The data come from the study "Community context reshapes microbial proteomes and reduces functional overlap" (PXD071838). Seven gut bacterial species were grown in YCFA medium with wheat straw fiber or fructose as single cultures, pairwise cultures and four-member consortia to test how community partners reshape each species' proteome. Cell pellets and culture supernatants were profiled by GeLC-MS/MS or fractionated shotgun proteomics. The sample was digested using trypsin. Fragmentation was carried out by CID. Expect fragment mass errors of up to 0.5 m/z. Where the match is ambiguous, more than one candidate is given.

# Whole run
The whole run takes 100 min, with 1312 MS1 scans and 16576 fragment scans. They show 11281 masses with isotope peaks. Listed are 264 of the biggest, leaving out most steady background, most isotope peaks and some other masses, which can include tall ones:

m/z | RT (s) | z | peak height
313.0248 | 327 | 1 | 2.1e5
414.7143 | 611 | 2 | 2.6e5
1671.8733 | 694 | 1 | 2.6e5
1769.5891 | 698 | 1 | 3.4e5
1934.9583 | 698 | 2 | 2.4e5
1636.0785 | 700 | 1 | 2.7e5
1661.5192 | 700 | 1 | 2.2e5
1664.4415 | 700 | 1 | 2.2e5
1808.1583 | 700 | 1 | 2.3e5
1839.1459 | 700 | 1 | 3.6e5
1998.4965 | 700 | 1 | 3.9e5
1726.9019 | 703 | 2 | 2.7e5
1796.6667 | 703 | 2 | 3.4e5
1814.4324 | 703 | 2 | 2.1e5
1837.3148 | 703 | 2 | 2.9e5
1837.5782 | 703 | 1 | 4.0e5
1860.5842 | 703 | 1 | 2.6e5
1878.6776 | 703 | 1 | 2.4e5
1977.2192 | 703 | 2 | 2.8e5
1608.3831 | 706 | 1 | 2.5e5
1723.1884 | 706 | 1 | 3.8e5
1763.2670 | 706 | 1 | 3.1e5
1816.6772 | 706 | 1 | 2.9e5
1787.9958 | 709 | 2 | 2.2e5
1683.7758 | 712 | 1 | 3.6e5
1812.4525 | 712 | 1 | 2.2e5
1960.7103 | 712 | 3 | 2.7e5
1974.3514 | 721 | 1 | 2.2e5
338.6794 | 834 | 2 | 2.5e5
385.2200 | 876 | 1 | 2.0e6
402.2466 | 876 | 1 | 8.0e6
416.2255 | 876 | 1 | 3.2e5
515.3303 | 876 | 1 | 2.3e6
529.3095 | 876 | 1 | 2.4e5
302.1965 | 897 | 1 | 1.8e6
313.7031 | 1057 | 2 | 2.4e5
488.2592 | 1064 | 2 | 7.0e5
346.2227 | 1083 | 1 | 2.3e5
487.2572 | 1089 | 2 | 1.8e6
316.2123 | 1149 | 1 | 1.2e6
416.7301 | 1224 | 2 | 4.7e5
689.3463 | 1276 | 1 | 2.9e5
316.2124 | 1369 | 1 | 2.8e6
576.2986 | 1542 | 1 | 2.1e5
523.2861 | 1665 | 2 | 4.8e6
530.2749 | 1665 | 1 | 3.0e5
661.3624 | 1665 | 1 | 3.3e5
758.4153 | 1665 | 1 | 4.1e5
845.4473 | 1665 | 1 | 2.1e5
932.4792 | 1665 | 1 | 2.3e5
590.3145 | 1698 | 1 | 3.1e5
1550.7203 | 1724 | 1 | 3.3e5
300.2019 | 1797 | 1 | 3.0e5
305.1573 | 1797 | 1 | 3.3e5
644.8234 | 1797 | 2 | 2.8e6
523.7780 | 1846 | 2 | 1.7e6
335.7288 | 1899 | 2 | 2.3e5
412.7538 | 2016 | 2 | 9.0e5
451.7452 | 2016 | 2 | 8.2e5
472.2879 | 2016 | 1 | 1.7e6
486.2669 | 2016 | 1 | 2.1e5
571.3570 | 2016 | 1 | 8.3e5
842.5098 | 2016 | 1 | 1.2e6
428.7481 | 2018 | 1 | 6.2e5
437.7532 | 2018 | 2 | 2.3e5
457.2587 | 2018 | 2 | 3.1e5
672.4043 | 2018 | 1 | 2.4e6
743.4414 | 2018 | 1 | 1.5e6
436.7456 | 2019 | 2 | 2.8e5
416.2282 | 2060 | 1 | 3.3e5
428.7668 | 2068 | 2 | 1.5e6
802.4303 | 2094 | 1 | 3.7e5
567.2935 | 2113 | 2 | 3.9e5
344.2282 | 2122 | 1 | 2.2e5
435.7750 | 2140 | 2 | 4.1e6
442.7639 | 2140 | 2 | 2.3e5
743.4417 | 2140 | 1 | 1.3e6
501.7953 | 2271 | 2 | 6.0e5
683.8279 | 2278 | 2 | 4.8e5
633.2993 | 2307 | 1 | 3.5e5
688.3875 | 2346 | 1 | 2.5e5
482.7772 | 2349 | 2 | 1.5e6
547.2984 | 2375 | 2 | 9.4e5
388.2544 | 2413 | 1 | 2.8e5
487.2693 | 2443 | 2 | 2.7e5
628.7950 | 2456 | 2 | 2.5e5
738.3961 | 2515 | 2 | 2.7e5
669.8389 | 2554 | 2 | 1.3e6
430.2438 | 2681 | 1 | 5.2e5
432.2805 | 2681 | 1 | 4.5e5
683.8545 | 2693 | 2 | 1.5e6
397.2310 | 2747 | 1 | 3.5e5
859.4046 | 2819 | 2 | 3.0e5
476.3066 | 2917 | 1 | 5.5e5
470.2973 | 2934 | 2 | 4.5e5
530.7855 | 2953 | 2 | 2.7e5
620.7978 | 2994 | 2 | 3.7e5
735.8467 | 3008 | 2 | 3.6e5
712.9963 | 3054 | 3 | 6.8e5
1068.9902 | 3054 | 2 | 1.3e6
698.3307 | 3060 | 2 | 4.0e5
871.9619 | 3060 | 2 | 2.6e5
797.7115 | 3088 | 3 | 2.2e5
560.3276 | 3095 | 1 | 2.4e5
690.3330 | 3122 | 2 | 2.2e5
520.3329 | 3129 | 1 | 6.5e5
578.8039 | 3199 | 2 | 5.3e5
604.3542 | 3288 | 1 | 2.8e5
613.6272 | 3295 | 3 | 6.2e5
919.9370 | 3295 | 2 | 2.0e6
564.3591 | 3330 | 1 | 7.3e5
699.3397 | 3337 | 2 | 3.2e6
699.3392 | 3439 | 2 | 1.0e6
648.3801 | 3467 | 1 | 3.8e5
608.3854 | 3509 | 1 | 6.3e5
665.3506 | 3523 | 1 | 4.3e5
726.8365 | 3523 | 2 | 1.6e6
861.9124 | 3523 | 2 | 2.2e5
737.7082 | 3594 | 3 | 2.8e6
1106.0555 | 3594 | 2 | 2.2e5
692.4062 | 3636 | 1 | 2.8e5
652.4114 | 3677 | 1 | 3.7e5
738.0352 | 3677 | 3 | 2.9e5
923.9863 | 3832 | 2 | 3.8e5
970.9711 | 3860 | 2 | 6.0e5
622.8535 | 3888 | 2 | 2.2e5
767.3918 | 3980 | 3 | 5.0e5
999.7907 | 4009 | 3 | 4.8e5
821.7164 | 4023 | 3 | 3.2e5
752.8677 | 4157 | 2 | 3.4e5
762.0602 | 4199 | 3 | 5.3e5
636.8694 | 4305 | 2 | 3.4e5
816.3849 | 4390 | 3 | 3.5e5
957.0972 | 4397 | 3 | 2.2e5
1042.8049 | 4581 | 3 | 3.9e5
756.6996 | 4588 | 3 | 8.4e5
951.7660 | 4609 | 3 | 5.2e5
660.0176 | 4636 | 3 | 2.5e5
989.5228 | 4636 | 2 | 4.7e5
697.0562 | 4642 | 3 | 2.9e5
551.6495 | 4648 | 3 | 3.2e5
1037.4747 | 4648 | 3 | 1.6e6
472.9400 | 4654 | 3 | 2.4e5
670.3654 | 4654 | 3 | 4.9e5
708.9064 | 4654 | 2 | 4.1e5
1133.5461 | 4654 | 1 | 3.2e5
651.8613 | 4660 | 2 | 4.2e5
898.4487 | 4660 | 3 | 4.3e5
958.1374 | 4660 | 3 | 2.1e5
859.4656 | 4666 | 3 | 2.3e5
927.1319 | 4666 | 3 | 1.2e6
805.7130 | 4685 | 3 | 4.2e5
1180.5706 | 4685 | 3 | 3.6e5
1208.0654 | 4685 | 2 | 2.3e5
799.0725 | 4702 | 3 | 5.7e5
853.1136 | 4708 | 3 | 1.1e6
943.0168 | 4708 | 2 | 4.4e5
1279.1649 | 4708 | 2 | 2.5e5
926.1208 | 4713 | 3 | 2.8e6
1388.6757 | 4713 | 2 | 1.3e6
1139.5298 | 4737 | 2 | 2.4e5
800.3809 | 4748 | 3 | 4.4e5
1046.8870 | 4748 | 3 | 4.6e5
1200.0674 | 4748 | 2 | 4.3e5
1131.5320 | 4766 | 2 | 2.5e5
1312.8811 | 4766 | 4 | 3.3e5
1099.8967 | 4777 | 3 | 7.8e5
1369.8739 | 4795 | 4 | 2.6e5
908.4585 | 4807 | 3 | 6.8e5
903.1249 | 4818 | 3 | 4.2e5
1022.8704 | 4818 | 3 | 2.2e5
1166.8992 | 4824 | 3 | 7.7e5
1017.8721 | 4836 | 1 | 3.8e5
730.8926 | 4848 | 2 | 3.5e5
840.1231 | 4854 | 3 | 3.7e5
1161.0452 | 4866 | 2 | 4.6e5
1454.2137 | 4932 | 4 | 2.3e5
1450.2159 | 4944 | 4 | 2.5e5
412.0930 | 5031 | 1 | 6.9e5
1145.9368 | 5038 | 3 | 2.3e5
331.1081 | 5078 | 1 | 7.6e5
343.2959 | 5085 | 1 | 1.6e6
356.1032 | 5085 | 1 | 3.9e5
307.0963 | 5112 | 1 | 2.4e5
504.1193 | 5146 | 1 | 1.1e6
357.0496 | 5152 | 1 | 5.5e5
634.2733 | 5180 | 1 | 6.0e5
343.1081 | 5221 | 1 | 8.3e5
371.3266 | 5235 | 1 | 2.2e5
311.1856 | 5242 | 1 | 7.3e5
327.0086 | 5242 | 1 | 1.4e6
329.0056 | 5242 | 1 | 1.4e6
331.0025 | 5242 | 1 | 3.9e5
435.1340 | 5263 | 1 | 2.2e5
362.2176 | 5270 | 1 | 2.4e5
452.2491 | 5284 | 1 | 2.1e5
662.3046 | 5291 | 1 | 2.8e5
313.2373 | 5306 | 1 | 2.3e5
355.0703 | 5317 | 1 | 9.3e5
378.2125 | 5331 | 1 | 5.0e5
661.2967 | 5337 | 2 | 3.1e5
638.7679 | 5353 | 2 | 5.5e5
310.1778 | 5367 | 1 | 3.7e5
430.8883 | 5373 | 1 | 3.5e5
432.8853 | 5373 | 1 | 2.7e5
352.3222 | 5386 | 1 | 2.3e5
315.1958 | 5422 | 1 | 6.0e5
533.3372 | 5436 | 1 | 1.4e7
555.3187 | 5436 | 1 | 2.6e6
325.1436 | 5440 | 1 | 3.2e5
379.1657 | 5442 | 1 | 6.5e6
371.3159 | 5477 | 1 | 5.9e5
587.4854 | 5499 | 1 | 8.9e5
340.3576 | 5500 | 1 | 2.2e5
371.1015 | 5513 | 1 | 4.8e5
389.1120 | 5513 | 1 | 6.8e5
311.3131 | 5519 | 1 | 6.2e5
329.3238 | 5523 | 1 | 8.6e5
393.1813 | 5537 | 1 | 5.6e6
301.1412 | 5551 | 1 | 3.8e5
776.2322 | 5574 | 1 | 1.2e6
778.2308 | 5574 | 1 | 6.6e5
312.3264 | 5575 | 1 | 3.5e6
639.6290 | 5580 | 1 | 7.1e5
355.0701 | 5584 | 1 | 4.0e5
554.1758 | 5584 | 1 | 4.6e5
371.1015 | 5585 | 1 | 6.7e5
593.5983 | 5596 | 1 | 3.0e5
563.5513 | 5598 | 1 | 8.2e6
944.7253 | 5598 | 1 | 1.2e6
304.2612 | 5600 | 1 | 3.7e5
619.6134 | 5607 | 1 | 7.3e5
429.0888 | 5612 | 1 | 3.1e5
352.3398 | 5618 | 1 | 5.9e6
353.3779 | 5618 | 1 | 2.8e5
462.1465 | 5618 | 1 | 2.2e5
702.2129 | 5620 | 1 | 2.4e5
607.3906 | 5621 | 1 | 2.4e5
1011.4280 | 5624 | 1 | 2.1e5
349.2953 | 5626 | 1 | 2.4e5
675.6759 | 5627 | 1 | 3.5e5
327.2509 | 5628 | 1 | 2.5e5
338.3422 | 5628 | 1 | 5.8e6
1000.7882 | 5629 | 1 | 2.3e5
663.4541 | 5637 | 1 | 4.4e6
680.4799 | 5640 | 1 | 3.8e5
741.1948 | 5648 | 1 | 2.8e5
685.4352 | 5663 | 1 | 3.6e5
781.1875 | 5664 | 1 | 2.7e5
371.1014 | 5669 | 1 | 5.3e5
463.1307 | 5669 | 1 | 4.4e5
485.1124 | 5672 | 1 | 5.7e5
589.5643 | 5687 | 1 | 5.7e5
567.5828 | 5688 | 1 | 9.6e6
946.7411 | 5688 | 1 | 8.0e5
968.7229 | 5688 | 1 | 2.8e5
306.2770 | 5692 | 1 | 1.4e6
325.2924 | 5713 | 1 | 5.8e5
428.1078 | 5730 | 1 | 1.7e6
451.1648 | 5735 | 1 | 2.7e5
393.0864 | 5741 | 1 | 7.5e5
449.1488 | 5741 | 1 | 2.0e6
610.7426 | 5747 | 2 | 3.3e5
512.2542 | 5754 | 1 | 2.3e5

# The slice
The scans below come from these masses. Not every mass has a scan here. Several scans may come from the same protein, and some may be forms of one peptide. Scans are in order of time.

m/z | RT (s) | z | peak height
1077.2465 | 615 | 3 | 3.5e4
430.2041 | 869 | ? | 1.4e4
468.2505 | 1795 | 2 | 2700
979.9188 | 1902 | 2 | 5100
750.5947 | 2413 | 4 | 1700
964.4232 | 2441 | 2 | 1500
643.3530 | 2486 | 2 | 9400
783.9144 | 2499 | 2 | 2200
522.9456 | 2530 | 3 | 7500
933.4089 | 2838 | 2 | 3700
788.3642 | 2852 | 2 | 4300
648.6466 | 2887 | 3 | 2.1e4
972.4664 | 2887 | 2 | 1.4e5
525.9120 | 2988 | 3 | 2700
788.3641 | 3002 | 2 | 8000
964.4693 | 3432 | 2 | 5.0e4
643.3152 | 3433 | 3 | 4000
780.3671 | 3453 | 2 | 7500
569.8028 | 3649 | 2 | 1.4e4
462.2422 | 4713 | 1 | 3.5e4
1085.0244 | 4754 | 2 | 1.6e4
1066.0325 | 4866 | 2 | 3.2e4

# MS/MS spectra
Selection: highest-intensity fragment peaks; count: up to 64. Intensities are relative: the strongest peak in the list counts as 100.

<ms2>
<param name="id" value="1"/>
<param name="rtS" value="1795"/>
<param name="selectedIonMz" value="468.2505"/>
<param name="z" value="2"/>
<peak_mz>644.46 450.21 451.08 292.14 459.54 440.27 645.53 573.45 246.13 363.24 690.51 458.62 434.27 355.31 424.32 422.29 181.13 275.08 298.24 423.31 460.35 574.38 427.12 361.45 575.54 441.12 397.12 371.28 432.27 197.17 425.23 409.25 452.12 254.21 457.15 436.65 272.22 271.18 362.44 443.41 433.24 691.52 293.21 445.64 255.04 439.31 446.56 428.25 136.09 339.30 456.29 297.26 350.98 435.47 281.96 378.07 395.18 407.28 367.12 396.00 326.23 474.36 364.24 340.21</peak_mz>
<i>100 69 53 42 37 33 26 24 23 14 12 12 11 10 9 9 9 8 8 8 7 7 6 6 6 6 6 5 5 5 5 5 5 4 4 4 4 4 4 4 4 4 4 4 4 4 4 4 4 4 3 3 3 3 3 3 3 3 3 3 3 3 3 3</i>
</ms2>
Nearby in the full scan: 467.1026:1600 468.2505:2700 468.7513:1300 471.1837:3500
Proposed sequence: YQAVIDAR [secure, 99%]
From: Multiple sugar transport system substrate-binding protein (SAMN02745229_00845, A0A1M5V347, Butyrivibrio fibrisolvens)
Labelled peaks: y(2) (246.13), b(2)-NH3 (275.08), b(2) (292.14), b(3) (363.24), b(3) isotope (364.24), a(4) (434.27), precursor-H2O^2+ (459.54), y(4) (474.36), y(5) (573.45), y(5) isotope (574.38), y(6) (644.46), y(6) isotope (645.53), b(6) (690.51), b(6) isotope (691.52)

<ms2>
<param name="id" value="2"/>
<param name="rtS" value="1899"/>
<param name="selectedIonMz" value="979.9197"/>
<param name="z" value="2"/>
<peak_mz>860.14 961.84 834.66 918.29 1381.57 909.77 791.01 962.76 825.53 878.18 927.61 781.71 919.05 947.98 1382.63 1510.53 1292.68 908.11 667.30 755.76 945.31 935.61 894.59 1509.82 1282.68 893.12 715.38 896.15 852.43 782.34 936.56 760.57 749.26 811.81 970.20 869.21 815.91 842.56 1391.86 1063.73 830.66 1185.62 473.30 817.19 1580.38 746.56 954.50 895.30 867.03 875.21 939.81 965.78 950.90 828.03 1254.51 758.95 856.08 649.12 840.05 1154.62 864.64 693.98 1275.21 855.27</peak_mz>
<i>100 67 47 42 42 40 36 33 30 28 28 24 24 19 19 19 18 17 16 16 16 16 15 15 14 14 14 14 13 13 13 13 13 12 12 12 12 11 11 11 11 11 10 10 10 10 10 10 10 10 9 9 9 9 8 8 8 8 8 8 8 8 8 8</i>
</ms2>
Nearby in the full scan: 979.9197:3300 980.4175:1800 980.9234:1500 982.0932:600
Proposed sequence: M[+15.9949]M[+15.9949]DSAVNDKEEVGAASSVS [secure, 99%]
From: Uncharacterized protein (SAMN02745229_03535, A0A1M6DIE7, Butyrivibrio fibrisolvens)
Labelled peaks: b(6) (667.30), b(15)^2+ (791.01), b(16)^2+ (834.66), y(10) (935.61), y(11) (1063.73), b(11) (1282.68), y(13) (1292.68), b(12) (1381.57), b(12) isotope (1382.63), y(14) (1391.86), b(14) (1509.82)

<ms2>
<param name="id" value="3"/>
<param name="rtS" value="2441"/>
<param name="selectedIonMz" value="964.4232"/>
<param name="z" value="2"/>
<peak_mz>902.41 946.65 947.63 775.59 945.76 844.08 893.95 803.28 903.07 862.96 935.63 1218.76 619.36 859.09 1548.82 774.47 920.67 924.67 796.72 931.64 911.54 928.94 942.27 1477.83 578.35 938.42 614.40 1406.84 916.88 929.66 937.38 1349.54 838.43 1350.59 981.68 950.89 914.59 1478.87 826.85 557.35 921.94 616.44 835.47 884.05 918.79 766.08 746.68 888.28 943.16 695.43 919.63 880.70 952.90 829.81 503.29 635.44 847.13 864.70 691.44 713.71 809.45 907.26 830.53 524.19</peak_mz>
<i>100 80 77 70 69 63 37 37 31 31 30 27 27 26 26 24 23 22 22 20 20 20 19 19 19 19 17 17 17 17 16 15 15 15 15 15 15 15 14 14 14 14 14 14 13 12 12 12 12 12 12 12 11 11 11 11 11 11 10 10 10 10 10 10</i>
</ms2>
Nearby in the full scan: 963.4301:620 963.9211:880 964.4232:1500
Proposed sequence: MMDSAVNDKEEVGAASSVS selected as M+1 [secure, 98%]
From: Uncharacterized protein (SAMN02745229_03535, A0A1M6DIE7, Butyrivibrio fibrisolvens)
Labelled peaks: y(6)-H2O (503.29), y(7) (578.35), b(6) (635.44), y(16)^2+ (775.59), b(8) (864.70), y(10) (935.63), b(12) (1349.54), b(12) isotope (1350.59), b(13) (1406.84), b(14) (1477.83), b(14) isotope (1478.87), b(15) (1548.82)

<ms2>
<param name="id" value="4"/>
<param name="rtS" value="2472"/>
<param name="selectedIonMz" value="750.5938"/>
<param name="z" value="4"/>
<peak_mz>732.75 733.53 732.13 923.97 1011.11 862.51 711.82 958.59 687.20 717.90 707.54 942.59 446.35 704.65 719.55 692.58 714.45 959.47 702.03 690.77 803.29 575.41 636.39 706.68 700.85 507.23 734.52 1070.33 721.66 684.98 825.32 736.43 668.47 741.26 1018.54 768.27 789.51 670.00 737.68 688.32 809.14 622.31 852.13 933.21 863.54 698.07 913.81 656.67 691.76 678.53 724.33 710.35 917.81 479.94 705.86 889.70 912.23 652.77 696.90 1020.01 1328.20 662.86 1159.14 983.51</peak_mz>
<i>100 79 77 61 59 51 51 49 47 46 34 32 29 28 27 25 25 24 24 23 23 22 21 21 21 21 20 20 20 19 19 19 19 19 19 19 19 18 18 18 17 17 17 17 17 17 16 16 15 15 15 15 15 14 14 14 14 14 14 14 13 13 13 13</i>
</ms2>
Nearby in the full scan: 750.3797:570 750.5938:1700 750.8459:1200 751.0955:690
Proposed sequence: AESGDVPVYHHTGAVEQSSSVDGDETLGR [probable, 90%]
From: PTS system, fructose-specific IIC component (SAMN02745229_00588, A0A1M5TQ28, Butyrivibrio fibrisolvens)
Labelled peaks: y(4) (446.35), y(5) (575.41), b(14)^2+ (711.82), y(16)^2+ or b(16)^2+ (825.32), y(8) (862.51), y(8) isotope (863.54), b(17)^2+ (889.70), b(18)^2+ (933.21), b(28)^3+ (942.59), b(20)-H2O^2+ (1011.11), b(20)^2+ (1020.01), b(26)^2+ or y(25)^2+ (1328.20)

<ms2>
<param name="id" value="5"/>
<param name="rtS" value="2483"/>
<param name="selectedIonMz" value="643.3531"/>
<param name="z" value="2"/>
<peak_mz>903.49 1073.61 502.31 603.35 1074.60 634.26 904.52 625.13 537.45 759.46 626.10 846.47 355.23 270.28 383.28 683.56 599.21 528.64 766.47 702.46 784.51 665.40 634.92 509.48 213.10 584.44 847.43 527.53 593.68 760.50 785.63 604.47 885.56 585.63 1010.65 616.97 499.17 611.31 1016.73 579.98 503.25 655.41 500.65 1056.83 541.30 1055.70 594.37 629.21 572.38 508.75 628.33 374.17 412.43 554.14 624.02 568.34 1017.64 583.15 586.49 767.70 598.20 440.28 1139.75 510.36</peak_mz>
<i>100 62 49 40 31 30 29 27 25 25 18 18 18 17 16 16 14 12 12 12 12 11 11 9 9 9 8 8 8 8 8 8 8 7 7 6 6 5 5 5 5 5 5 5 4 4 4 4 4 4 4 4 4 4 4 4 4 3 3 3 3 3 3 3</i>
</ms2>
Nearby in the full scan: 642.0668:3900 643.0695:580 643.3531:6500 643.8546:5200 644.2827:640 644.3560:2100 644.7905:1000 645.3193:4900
Proposed sequence: VIGIGSGVTPEEK [secure, 99%]
From: Multiple sugar transport system substrate-binding protein (SAMN02745229_00845, A0A1M5V347, Butyrivibrio fibrisolvens)
Labelled peaks: b(2) (213.10), b(3) (270.28), a(4) (355.23), b(4) (383.28), a(5) (412.43), b(5) (440.28), y(4) (502.31), y(4) isotope (503.25), y(11)^2+ (537.45), b(7) (584.44), y(5) (603.35), y(5) isotope (604.47), precursor-H2O^2+ (634.26), b(8)-H2O (665.40), b(8) (683.56), y(6) (702.46), y(7) (759.46), y(7) isotope (760.50), b(9)-H2O (766.47), b(9) (784.51), b(9) isotope (785.63), y(8) (846.47), y(8) isotope (847.43), y(9)-H2O (885.56), y(9) (903.49), y(9) isotope (904.52), b(11) (1010.65), y(11) (1073.61), y(11) isotope (1074.60), b(12) (1139.75)

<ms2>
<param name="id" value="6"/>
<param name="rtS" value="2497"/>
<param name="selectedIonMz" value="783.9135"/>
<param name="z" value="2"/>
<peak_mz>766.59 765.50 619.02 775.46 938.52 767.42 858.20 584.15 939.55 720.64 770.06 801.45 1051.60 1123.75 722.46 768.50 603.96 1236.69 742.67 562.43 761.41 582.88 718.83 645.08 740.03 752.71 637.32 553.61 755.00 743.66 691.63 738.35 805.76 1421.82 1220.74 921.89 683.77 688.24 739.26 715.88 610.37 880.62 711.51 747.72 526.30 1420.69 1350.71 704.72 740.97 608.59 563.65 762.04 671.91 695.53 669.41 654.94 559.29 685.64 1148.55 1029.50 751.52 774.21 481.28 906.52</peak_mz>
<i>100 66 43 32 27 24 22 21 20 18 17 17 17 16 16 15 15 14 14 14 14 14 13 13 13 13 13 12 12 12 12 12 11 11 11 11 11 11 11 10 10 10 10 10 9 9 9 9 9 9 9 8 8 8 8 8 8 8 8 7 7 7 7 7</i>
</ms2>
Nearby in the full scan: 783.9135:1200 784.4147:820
Proposed sequence: ASTANAIHNAGDLLAK [secure, 99%]
From: PTS system, fructose-specific IIC component (SAMN02745229_00588, A0A1M5TQ28, Butyrivibrio fibrisolvens)
Labelled peaks: y(10)^2+ (526.30), y(5) (559.29), y(12)^2+ or b(13)^2+ (619.02), y(7)-H2O (669.41), b(8) (766.59), b(8) isotope (767.42), y(8) (801.45), y(9) (938.52), y(9) isotope (939.55), y(10) (1051.60), y(12) (1236.69), b(15) (1420.69)

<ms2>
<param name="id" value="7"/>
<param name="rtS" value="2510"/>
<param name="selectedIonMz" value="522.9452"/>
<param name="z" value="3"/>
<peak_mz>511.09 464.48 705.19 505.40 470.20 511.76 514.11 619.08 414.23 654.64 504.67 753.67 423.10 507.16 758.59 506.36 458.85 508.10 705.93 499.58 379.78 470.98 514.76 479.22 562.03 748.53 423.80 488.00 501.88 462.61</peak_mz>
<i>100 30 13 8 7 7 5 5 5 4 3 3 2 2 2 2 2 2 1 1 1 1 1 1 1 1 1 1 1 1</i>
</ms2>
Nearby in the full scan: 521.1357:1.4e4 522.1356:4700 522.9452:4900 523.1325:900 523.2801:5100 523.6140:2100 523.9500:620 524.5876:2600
Proposed sequence: ASTANAIHNAGDLLAK [probable, 90%]
From: PTS system, fructose-specific IIC component (SAMN02745229_00588, A0A1M5TQ28, Butyrivibrio fibrisolvens)
Labelled peaks: y(14)-H2O^3+ (464.48), b(11)^2+ (504.67), y(13)^2+ (654.64), y(14)^2+ (705.19)

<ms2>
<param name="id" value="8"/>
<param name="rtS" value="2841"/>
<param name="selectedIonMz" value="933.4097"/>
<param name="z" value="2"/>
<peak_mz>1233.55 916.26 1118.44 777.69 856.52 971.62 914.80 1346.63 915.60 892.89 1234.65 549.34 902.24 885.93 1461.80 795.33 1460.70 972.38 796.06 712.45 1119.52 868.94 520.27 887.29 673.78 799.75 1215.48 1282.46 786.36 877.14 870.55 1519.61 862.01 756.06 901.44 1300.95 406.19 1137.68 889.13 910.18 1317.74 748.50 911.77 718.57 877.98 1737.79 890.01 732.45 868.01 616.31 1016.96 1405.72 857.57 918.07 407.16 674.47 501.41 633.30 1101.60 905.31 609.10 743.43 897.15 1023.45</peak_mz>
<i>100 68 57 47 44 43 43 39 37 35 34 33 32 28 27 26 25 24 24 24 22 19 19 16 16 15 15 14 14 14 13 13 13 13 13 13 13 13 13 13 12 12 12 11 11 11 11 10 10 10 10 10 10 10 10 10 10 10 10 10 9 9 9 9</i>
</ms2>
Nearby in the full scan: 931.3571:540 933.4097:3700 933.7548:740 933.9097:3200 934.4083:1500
Proposed sequence: IYENLDM[+15.9949]DGSYSDSIK [secure, 99%]
From: Uncharacterized protein (SAMN02745229_00885, A0A1M5V600, Butyrivibrio fibrisolvens)
Labelled peaks: b(3) (406.19), b(4) (520.27), y(5) (549.34), b(5)-NH3 (616.31), b(5) (633.30), y(12)^2+ (673.78), y(6) (712.45), b(6) (748.50), y(14)^2+ (795.33), y(8) (856.52), y(8) isotope (857.57), y(15)^2+ (877.14), y(9) (971.62), y(10) (1118.44), y(10) isotope (1119.52), y(11) (1233.55), y(11) isotope (1234.65), y(12) (1346.63), y(13) (1460.70), y(13) isotope (1461.80), b(13) (1519.61)

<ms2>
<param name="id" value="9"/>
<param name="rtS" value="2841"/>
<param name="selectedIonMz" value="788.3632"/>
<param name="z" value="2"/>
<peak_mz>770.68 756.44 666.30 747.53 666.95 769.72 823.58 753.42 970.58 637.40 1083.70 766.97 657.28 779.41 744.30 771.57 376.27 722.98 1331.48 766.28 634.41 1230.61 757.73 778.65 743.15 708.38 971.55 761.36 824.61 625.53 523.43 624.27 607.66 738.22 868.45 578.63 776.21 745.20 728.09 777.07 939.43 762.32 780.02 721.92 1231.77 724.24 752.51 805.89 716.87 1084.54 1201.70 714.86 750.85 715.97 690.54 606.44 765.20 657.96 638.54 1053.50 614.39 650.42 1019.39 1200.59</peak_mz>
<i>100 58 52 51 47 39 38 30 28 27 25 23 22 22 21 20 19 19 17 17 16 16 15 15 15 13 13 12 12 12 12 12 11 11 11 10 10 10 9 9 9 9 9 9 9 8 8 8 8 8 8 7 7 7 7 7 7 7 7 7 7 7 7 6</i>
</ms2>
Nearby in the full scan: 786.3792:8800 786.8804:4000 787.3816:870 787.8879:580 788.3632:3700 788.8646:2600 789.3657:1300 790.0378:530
Proposed sequence: LMTM[+15.9949]LM[+15.9949]DANFTQK [secure, 99%]
From: PTS system, fructose-specific IIC component (SAMN02745229_00588, A0A1M5TQ28, Butyrivibrio fibrisolvens)
Labelled peaks: y(3) (376.27), y(4) (523.43), b(5) (606.44), y(5) (637.40), y(5) isotope (638.54), y(11)^2+ (666.30), y(6)-H2O (690.54), y(6) (708.38), b(6) (753.42), precursor-H2O^2+ (779.41), y(7) (823.58), y(7) isotope (824.61), b(7) (868.45), b(8) (939.43), y(8) (970.58), y(8) isotope (971.55), b(9) (1053.50), y(9) (1083.70), y(9) isotope (1084.54), b(10) (1200.59), y(10) (1230.61), y(10) isotope (1231.77), y(11) (1331.48)

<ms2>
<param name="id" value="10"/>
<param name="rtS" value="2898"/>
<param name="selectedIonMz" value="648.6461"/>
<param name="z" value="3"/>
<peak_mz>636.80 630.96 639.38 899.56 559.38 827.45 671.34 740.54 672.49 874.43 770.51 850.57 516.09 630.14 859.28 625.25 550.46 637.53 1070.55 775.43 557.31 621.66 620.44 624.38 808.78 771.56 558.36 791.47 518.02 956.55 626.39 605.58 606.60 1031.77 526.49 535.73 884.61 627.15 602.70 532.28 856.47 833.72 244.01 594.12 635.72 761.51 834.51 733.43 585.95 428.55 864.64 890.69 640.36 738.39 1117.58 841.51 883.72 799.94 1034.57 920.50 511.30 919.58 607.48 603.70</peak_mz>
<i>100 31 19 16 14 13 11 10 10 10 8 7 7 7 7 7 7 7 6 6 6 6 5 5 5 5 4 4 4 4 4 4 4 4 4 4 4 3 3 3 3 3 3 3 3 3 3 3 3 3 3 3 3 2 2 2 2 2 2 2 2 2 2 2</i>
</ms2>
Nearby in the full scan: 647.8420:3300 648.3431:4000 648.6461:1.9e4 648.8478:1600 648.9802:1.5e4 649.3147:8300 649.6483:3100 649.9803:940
Proposed sequence: LLTGM[+15.9949]DQVNESTESYIK [secure, 99%]
From: Uncharacterized protein (SAMN02745229_02554, A0A1M5ZQ10, Butyrivibrio fibrisolvens)
Labelled peaks: b(5) (532.28), b(10)^2+ (559.38), y(5) (639.38), y(6) (740.54), b(7) (775.43), y(7) (827.45), b(8)-H2O (856.47), b(8) (874.43), b(16)^2+ (899.56), y(8) (956.55), y(9) (1070.55), b(10) (1117.58)

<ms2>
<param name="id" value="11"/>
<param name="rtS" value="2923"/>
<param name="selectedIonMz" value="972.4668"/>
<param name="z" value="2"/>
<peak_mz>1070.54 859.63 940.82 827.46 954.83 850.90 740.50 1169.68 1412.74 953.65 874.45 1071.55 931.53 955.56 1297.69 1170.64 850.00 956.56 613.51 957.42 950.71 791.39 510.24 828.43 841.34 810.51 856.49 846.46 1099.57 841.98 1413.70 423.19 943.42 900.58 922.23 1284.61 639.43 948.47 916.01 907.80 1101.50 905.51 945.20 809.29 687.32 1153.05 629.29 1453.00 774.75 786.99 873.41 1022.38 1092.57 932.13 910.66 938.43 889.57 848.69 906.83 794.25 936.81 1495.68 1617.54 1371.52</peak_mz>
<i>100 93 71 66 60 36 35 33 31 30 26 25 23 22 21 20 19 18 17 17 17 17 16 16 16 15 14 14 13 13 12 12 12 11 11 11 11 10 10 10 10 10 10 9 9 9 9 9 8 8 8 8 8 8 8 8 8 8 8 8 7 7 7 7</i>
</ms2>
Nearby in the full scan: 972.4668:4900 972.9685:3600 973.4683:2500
The same neutral mass as scan 10, at another charge and at about the same time. Shared peaks include scan 10's b(8), y(5), y(6), y(7), y(8) and y(9).
Proposed sequence: LLTGM[+15.9949]DQVNESTESYIK [secure, 99%]
From: Uncharacterized protein (SAMN02745229_02554, A0A1M5ZQ10, Butyrivibrio fibrisolvens)
Labelled peaks: y(3) (423.19), y(4) (510.24), b(6)-H2O (629.29), y(5) (639.43), y(6) (740.50), y(7)-NH3 (810.51), y(7) (827.46), y(7) isotope (828.43), a(8) (846.46), b(8)-H2O (856.49), y(15)^2+ (859.63), b(8) (874.45), y(16)^2+ (916.01), y(8) (956.56), y(9) (1070.54), y(9) isotope (1071.55), b(10)-H2O (1099.57), y(10) (1169.68), y(10) isotope (1170.64), y(11) (1297.69), y(12) (1412.74), y(12) isotope (1413.70)

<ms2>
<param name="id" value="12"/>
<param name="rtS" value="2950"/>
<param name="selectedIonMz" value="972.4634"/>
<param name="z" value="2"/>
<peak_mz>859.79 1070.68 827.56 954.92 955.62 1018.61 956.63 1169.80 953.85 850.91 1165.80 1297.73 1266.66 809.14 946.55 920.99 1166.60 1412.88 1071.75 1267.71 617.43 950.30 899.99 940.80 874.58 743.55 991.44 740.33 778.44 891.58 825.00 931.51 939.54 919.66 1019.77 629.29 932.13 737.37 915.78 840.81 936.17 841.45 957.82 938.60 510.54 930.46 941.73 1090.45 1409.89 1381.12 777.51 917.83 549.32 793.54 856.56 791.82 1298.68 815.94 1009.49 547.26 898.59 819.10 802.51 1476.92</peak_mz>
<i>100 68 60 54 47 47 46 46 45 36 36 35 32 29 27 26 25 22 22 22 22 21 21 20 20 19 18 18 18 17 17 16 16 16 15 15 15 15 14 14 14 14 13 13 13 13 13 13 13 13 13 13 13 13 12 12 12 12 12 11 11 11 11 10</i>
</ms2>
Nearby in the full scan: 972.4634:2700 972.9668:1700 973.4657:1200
Same neutral mass as scan 10, at another charge. Shared peaks include that scan's b(8), y(7), y(8) and y(9).
Proposed sequence: LLTGM[+15.9949]DQVNESTESYIK [secure, 99%]
From: Uncharacterized protein (SAMN02745229_02554, A0A1M5ZQ10, Butyrivibrio fibrisolvens)
Labelled peaks: y(4) (510.54), y(14)^2+ (809.14), y(7) (827.56), b(8)-H2O (856.56), y(15)^2+ (859.79), b(8) (874.58), y(8)-H2O (938.60), y(8)-NH3 (939.54), y(8) (956.63), y(8) isotope (957.82), y(9) (1070.68), y(9) isotope (1071.75), y(10) (1169.80), y(11) (1297.73), y(11) isotope (1298.68), y(12) (1412.88)

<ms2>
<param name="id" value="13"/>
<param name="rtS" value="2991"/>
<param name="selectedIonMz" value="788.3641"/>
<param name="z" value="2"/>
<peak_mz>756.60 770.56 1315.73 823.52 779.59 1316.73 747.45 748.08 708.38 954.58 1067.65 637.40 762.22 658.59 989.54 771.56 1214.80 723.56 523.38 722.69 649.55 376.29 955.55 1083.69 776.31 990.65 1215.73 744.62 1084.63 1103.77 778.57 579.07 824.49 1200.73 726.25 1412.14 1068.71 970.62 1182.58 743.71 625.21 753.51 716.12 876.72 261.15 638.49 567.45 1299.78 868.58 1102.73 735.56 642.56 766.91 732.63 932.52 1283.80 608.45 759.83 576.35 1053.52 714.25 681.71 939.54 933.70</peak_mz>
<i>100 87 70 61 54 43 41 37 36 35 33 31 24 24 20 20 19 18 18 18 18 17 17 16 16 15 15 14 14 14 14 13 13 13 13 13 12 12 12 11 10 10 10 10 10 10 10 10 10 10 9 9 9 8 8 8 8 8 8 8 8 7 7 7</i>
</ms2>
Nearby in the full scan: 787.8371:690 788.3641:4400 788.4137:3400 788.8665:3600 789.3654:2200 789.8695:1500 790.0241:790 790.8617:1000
Same precursor as scan 9, but 3 min later. A modification may sit on another residue here, which would move the fragments between the two sites. Recurring here: scan 9's b(8), b(9), b(10), y(3), y(4), y(5), y(6) and y(7).
Proposed sequence: LM[+15.9949]TM[+15.9949]LMDANFTQK [probable, 85%]; LM[+15.9949]TMLM[+15.9949]DANFTQK [outside chance, 10%]
From: PTS system, fructose-specific IIC component (SAMN02745229_00588, A0A1M5TQ28, Butyrivibrio fibrisolvens)
Labelled peaks (best match): b(2) (261.15), y(3) (376.29), y(4) (523.38), y(5) (637.40), y(5) isotope (638.49), y(11)^2+ (658.59), y(6) (708.38), b(6) (753.51), precursor-H2O^2+ (779.59), y(7) (823.52), y(7) isotope (824.49), b(7) (868.58), b(8) (939.54), y(8) (954.58), y(8) isotope (955.55), b(9) (1053.52), y(9) (1067.65), y(9) isotope (1068.71), b(10)-H2O (1182.58), b(10) (1200.73), y(10) (1214.80), y(10) isotope (1215.73), y(11) (1315.73), y(11) isotope (1316.73)

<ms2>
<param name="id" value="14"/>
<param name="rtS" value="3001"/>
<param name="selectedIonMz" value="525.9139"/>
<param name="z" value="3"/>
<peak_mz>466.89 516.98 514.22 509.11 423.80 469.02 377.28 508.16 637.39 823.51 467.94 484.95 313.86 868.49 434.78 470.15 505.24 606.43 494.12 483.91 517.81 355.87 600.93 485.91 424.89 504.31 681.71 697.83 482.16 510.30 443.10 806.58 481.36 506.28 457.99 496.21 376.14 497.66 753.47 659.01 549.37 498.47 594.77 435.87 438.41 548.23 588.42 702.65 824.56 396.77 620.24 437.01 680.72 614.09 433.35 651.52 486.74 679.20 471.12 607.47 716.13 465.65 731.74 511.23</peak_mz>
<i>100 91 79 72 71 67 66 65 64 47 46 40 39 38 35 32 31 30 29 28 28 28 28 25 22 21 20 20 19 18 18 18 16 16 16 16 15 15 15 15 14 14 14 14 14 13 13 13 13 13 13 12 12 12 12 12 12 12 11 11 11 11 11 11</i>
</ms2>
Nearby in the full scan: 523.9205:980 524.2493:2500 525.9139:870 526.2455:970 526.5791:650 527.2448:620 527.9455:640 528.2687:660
Proposed sequence: LMTM[+15.9949]LM[+15.9949]DANFTQK [uncertain, 40%]; LM[+15.9949]TMLM[+15.9949]DANFTQK [uncertain, 40%]; LM[+15.9949]TM[+15.9949]LMDANFTQK [outside chance, 10%]
From: PTS system, fructose-specific IIC component (SAMN02745229_00588, A0A1M5TQ28, Butyrivibrio fibrisolvens)
Labelled peaks (best match): y(3) (376.14), b(6)^2+ (377.28), b(7)^2+ (434.78), b(5)-H2O (588.42), b(10)^2+ (600.93), b(5) (606.43), b(5) isotope (607.47), y(5) (637.39), b(11)^2+ (651.52), b(6) (753.47), y(7) (823.51), y(7) isotope (824.56), b(7) (868.49)

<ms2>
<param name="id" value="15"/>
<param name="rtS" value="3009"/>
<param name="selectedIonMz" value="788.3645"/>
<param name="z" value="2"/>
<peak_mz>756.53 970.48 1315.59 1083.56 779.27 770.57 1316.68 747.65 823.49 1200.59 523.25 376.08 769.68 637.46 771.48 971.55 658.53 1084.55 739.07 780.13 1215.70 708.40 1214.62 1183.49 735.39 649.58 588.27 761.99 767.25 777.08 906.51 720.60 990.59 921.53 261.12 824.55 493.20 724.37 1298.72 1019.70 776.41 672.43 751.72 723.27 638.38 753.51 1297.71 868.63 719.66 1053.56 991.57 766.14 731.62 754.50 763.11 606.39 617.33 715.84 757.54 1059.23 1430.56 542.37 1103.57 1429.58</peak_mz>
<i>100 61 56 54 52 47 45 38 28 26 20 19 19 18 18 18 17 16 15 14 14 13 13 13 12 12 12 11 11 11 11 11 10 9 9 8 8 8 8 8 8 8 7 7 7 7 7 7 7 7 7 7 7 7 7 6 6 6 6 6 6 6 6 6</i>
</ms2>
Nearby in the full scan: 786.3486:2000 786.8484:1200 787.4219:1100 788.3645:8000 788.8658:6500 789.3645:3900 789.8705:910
Same precursor as scan 13 and at about the same time. A modification may sit on another residue here, which would move the fragments between the two sites. Shared peaks include that scan's b(10), y(4), y(5), y(6), y(7), y(10), y(11) and y(11)^2+.
Proposed sequence: LM[+15.9949]TMLM[+15.9949]DANFTQK [secure, 99%]
From: PTS system, fructose-specific IIC component (SAMN02745229_00588, A0A1M5TQ28, Butyrivibrio fibrisolvens)
Labelled peaks: b(2) (261.12), b(4) (493.20), y(4) (523.25), y(9)^2+ (542.37), b(5)-H2O (588.27), b(5) (606.39), y(5) (637.46), y(5) isotope (638.38), y(11)-H2O^2+ (649.58), y(11)^2+ (658.53), y(6) (708.40), b(6)-H2O (735.39), b(6) (753.51), precursor-H2O^2+ (779.27), y(7) (823.49), y(7) isotope (824.55), b(8)-H2O (921.53), y(8) (970.48), y(8) isotope (971.55), b(9) (1053.56), y(9) (1083.56), y(9) isotope (1084.55), b(10)-NH3 (1183.49), b(10) (1200.59), y(10) (1214.62), y(11)-H2O (1297.71), y(11)-NH3 (1298.72), y(11) (1315.59), y(11) isotope (1316.68), b(12) (1429.58), b(12) isotope (1430.56)

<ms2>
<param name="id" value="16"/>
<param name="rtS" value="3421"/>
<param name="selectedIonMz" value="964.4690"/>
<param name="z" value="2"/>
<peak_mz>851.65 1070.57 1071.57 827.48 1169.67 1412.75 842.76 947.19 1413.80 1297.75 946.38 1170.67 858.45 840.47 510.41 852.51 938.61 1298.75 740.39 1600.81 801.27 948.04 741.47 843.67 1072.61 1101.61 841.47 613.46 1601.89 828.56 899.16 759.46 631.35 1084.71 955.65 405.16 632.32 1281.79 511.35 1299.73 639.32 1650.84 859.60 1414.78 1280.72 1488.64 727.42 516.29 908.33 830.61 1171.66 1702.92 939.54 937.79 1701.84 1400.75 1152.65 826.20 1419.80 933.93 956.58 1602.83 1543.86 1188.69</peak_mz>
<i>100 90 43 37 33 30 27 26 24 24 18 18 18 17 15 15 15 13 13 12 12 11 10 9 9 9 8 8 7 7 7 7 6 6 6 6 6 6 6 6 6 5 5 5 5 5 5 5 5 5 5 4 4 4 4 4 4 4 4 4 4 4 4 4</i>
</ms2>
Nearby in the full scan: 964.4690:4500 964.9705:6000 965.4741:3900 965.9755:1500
Against scan 12, this peptide measures about 15.99 Da lighter. Recurring here: that scan's y(4), y(7), y(9), y(10), y(11) and y(12). Shifted by that mass, divided by the ion's charge: that scan's b(8) to 858.45, y(14)^2+ to 801.27, y(15)^2+ to 851.65.
Proposed sequence: LLTGMDQVNESTESYIK [secure, 99%]
From: Uncharacterized protein (SAMN02745229_02554, A0A1M5ZQ10, Butyrivibrio fibrisolvens)
Labelled peaks: y(4) (510.41), y(4) isotope (511.35), b(5) (516.29), b(6)-H2O (613.46), b(6) (631.35), y(5) (639.32), y(6) (740.39), b(7) (759.46), y(14)^2+ (801.27), y(7) (827.48), y(7) isotope (828.56), a(8) (830.61), b(8)-H2O (840.47), y(15)^2+ (851.65), b(8) (858.45), b(8) isotope (859.60), y(8)-H2O (938.61), y(9) (1070.57), y(9) isotope (1071.57), b(10)-NH3 (1084.71), b(10) (1101.61), y(10)-NH3 (1152.65), y(10) (1169.67), b(11) (1188.69), y(11)-NH3 (1280.72), y(11) (1297.75), y(11) isotope (1298.75), b(13)-H2O (1400.75), y(12) (1412.75), y(12) isotope (1413.80), b(14)-NH3 (1488.64), y(13) (1543.86), y(14) (1600.81), y(14) isotope (1601.89), b(15)-H2O (1650.84), y(15) (1701.84), y(15) isotope (1702.92)

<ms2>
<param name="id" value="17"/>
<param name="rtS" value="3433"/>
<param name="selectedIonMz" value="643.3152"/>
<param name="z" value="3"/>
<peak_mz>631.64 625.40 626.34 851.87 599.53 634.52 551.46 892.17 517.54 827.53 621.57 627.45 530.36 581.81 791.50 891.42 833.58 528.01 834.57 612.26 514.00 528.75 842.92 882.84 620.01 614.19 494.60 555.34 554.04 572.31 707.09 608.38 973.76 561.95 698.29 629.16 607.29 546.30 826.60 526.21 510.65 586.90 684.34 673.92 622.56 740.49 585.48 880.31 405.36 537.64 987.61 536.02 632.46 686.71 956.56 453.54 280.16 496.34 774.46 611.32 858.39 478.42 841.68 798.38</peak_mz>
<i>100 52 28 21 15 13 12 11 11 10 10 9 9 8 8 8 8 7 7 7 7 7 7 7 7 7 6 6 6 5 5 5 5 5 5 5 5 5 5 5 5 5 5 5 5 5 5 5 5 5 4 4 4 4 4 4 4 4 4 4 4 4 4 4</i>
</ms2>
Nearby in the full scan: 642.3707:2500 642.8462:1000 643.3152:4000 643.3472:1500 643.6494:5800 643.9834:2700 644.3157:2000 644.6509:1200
The same neutral mass as scan 16, at another charge and at about the same time. Shared peaks include that scan's b(6), b(8), y(6), y(7) and y(15)^2+.
Proposed sequence: LLTGMDQVNESTESYIK [secure, 99%]
From: Uncharacterized protein (SAMN02745229_02554, A0A1M5ZQ10, Butyrivibrio fibrisolvens)
Labelled peaks: b(10)^2+ (551.46), b(6) (631.64), b(6) isotope (632.46), y(6) (740.49), y(7) (827.53), y(15)^2+ (851.87), b(8) (858.39), y(8) (956.56)

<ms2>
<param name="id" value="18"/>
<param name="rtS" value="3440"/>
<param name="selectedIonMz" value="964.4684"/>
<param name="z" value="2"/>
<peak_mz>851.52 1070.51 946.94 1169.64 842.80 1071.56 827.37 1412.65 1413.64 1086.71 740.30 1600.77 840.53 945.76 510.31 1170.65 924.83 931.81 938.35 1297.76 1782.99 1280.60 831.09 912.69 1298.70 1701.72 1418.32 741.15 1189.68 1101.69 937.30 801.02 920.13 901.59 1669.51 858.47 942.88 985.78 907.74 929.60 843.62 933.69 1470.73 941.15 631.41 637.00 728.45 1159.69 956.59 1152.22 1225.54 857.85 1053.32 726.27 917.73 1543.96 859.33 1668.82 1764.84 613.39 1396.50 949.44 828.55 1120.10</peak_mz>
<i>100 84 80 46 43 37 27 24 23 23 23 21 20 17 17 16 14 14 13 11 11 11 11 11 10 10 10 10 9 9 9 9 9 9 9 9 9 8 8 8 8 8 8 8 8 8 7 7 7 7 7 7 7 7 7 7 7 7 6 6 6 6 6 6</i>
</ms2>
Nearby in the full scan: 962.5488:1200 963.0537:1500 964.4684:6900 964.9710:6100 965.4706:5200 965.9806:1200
The same precursor as scan 16 and at about the same time. Shared peaks include that scan's y(9), y(10), y(11), y(12), y(14), y(14)^2+, y(15) and y(15)^2+.
Proposed sequence: LLTGMDQVNESTESYIK [secure, 99%]
From: Uncharacterized protein (SAMN02745229_02554, A0A1M5ZQ10, Butyrivibrio fibrisolvens)
Labelled peaks: y(4) (510.31), b(6)-H2O (613.39), b(6) (631.41), y(6) (740.30), y(6) isotope (741.15), y(14)^2+ (801.02), y(7) (827.37), y(7) isotope (828.55), b(8)-H2O (840.53), y(15)^2+ (851.52), b(8) (858.47), y(8) (956.59), y(9) (1070.51), y(9) isotope (1071.56), b(10) (1101.69), y(10) (1169.64), y(10) isotope (1170.65), y(11)-NH3 (1280.60), y(11) (1297.76), y(11) isotope (1298.70), y(12) (1412.65), y(12) isotope (1413.64), y(14) (1600.77), b(15) (1668.82), y(15) (1701.72), b(16)-NH3 (1764.84)

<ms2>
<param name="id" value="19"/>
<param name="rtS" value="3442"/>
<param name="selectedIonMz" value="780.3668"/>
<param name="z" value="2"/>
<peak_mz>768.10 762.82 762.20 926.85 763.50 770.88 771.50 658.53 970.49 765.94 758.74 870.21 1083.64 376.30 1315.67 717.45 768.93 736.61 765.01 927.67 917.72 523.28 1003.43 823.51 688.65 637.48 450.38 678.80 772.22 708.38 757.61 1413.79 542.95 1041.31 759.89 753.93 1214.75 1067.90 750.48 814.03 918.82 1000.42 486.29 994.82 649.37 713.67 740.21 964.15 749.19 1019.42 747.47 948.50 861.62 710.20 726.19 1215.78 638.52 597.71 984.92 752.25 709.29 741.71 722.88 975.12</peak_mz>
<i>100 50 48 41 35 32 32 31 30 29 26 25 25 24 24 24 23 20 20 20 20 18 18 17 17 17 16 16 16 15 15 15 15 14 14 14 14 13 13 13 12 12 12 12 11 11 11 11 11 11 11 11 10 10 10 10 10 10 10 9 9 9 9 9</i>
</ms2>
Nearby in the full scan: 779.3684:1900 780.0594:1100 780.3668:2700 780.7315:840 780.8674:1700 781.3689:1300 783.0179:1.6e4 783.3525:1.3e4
Relative to scan 9, the neutral mass is about 15.99 Da lighter. The peaks in common include scan 9's y(3), y(4), y(5), y(6), y(7), y(8) and y(9). Moved by the same mass, divided by the ion's charge: scan 9's y(10) to 1214.75, y(11) to 1315.67, y(11)^2+ to 658.53.
Proposed sequence: LMTMLM[+15.9949]DANFTQK [secure, 98%]
From: PTS system, fructose-specific IIC component (SAMN02745229_00588, A0A1M5TQ28, Butyrivibrio fibrisolvens)
Labelled peaks: y(3) (376.30), y(4) (523.28), y(5) (637.48), y(11)^2+ (658.53), y(6) (708.38), precursor-H2O^2+ (770.88), y(7) (823.51), y(8) (970.49), b(9)-H2O (1019.42), y(9) (1083.64), y(10) (1214.75), y(10) isotope (1215.78), y(11) (1315.67), b(12) (1413.79)

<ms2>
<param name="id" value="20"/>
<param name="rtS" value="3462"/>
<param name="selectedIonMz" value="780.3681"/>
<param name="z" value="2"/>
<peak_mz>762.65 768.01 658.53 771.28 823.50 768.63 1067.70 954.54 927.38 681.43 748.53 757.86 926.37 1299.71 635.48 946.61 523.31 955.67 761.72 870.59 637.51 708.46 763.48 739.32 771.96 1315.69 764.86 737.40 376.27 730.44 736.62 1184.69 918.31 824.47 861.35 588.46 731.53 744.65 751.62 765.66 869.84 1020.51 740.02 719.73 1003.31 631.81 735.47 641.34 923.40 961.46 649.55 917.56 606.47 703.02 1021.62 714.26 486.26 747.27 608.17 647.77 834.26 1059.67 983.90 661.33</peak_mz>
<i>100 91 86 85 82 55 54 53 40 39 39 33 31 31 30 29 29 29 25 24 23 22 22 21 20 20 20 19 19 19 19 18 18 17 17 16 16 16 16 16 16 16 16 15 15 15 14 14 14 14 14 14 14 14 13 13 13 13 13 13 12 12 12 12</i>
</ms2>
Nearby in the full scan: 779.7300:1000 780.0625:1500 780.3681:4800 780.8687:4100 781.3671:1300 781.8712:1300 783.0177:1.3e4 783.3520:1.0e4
The same precursor as scan 19 and at about the same time. A modification may sit on another residue here, which would move the fragments between the two sites. Recurring here: scan 19's y(3), y(4), y(5), y(6), y(7), y(11) and y(11)^2+.
Proposed sequence: LMTM[+15.9949]LMDANFTQK [probable, 95%]
From: PTS system, fructose-specific IIC component (SAMN02745229_00588, A0A1M5TQ28, Butyrivibrio fibrisolvens)
Labelled peaks: y(3) (376.27), y(4) (523.31), b(5)-H2O (588.46), b(5) (606.47), y(5) (637.51), y(11)^2+ (658.53), y(6) (708.46), b(6) (737.40), precursor-H2O^2+ (771.28), y(7) (823.50), y(7) isotope (824.47), b(8) (923.40), y(8) (954.54), y(8) isotope (955.67), b(9)-NH3 (1020.51), y(9) (1067.70), b(10) (1184.69), y(11) (1315.69)

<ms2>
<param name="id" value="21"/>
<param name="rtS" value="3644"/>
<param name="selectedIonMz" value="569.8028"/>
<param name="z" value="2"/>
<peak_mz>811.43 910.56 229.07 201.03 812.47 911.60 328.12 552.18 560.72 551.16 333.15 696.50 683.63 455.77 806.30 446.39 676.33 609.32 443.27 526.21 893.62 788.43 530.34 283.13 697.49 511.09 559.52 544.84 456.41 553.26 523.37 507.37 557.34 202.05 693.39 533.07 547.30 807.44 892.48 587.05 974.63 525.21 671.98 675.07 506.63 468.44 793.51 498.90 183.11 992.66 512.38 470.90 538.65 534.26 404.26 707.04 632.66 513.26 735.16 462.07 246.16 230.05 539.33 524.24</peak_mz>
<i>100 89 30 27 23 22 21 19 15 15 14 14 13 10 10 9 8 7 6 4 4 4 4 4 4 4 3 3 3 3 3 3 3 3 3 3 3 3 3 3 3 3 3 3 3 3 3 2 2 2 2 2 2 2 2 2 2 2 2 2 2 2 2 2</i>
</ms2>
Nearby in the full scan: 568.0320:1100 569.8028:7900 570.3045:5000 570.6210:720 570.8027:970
Proposed sequence: DLVDSYISVK [secure, 99%]
From: Uncharacterized protein (SAMN02745229_02554, A0A1M5ZQ10, Butyrivibrio fibrisolvens)
Labelled peaks: a(2) (201.03), b(2) (229.07), y(2) (246.16), b(3) (328.12), y(3) (333.15), b(4) (443.27), y(4) (446.39), y(8)^2+ (455.77), b(5) (530.34), precursor-H2O^2+ (560.72), y(5) (609.32), b(6) (693.39), y(6) (696.50), y(6) isotope (697.49), b(7)-H2O (788.43), y(7)-H2O (793.51), b(7) (806.30), b(7) isotope (807.44), y(7) (811.43), y(7) isotope (812.47), y(8)-H2O (892.48), y(8) (910.56), y(8) isotope (911.60), b(9)-H2O (974.63), b(9) (992.66)

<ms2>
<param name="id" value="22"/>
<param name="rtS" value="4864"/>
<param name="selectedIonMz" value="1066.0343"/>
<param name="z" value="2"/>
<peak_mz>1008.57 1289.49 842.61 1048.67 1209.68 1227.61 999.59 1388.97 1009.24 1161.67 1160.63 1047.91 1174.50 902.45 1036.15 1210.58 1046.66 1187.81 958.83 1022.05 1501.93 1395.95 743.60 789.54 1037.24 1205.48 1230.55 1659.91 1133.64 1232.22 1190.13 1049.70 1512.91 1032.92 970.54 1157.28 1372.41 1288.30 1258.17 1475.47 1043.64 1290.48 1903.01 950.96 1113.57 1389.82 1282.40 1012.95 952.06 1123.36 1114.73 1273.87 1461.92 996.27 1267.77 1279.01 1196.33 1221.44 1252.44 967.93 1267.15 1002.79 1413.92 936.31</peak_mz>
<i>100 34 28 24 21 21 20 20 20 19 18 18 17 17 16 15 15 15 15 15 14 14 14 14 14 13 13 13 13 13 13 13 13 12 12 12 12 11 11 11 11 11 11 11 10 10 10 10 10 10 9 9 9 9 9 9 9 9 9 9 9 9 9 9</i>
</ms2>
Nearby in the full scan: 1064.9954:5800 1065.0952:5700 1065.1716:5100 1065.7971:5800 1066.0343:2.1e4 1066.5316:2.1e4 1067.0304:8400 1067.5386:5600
Proposed sequence: DSQADLLVQGSIGEVFDQLP [secure, 98%]
From: NAD-dependent protein deacetylase (cobB, A0A1M5XZ32, Butyrivibrio fibrisolvens)
Labelled peaks: b(7) (743.60), b(8) (842.61), b(9) (970.54), y(9)-H2O or a(10) (999.59), y(11) (1161.67), b(12)-H2O (1209.68), b(12)-H2O isotope (1210.58), b(12) (1227.61), b(13)-NH3 (1267.77), y(12) (1289.49), y(12) isotope (1290.48), y(13) (1388.97), y(13) isotope (1389.82), b(14) (1413.92), y(14) (1501.93), b(15) (1512.91), b(16) (1659.91), b(18) (1903.01)

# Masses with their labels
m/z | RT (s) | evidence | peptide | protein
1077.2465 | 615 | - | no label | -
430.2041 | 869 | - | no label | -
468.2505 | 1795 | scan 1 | YQAVIDAR | Multiple sugar transport system substrate-binding protein (A0A1M5V347)
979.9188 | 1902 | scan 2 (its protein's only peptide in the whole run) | M[+15.9949]M[+15.9949]DSAVNDKEEVGAASSVS | Uncharacterized protein (A0A1M6DIE7) (rests on one peptide)
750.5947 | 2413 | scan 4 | AESGDVPVYHHTGAVEQSSSVDGDETLGR | PTS system, fructose-specific IIC component (A0A1M5TQ28)
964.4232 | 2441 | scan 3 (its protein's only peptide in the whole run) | MMDSAVNDKEEVGAASSVS selected as M+1 | Uncharacterized protein (A0A1M6DIE7) (rests on one peptide)
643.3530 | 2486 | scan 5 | VIGIGSGVTPEEK | Multiple sugar transport system substrate-binding protein (A0A1M5V347)
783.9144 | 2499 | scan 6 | ASTANAIHNAGDLLAK | PTS system, fructose-specific IIC component (A0A1M5TQ28)
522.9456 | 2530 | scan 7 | ASTANAIHNAGDLLAK | PTS system, fructose-specific IIC component (A0A1M5TQ28)
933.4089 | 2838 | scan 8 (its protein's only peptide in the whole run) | IYENLDM[+15.9949]DGSYSDSIK | Uncharacterized protein (A0A1M5V600) (rests on one peptide)
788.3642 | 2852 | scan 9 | LMTM[+15.9949]LM[+15.9949]DANFTQK | PTS system, fructose-specific IIC component (A0A1M5TQ28)
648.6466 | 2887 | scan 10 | LLTGM[+15.9949]DQVNESTESYIK | Uncharacterized protein (A0A1M5ZQ10)
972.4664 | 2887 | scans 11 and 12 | LLTGM[+15.9949]DQVNESTESYIK | Uncharacterized protein (A0A1M5ZQ10)
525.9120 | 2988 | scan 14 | LMTM[+15.9949]LM[+15.9949]DANFTQK (site uncertain) | PTS system, fructose-specific IIC component (A0A1M5TQ28)
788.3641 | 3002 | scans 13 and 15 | LM[+15.9949]TMLM[+15.9949]DANFTQK | PTS system, fructose-specific IIC component (A0A1M5TQ28)
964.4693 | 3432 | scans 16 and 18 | LLTGMDQVNESTESYIK | Uncharacterized protein (A0A1M5ZQ10)
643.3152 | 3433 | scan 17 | LLTGMDQVNESTESYIK | Uncharacterized protein (A0A1M5ZQ10)
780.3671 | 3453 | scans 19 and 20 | LMTMLM[+15.9949]DANFTQK | PTS system, fructose-specific IIC component (A0A1M5TQ28)
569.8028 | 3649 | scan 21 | DLVDSYISVK | Uncharacterized protein (A0A1M5ZQ10)
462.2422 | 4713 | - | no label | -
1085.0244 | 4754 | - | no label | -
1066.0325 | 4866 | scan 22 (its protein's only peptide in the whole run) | DSQADLLVQGSIGEVFDQLP | cobB (rests on one peptide)

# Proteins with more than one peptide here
- Scans 1 and 5: 2 peptides of Multiple sugar transport system substrate-binding protein (SAMN02745229_00845, A0A1M5V347, Butyrivibrio fibrisolvens). These scans cover residues 359-371 and 567-574 of its 579 residues.
- Scans 4, 6, 7, 9, 13, 14, 15, 19 and 20: 3 peptides of PTS system, fructose-specific IIC component (SAMN02745229_00588, A0A1M5TQ28, Butyrivibrio fibrisolvens). These scans cover residues 120-132 and 248-292 of its 689 residues.
- Scans 10, 11, 12, 16, 17, 18 and 21: 2 peptides of Uncharacterized protein (SAMN02745229_02554, A0A1M5ZQ10, Butyrivibrio fibrisolvens). These scans cover residues 59-75 and 79-88 of its 99 residues.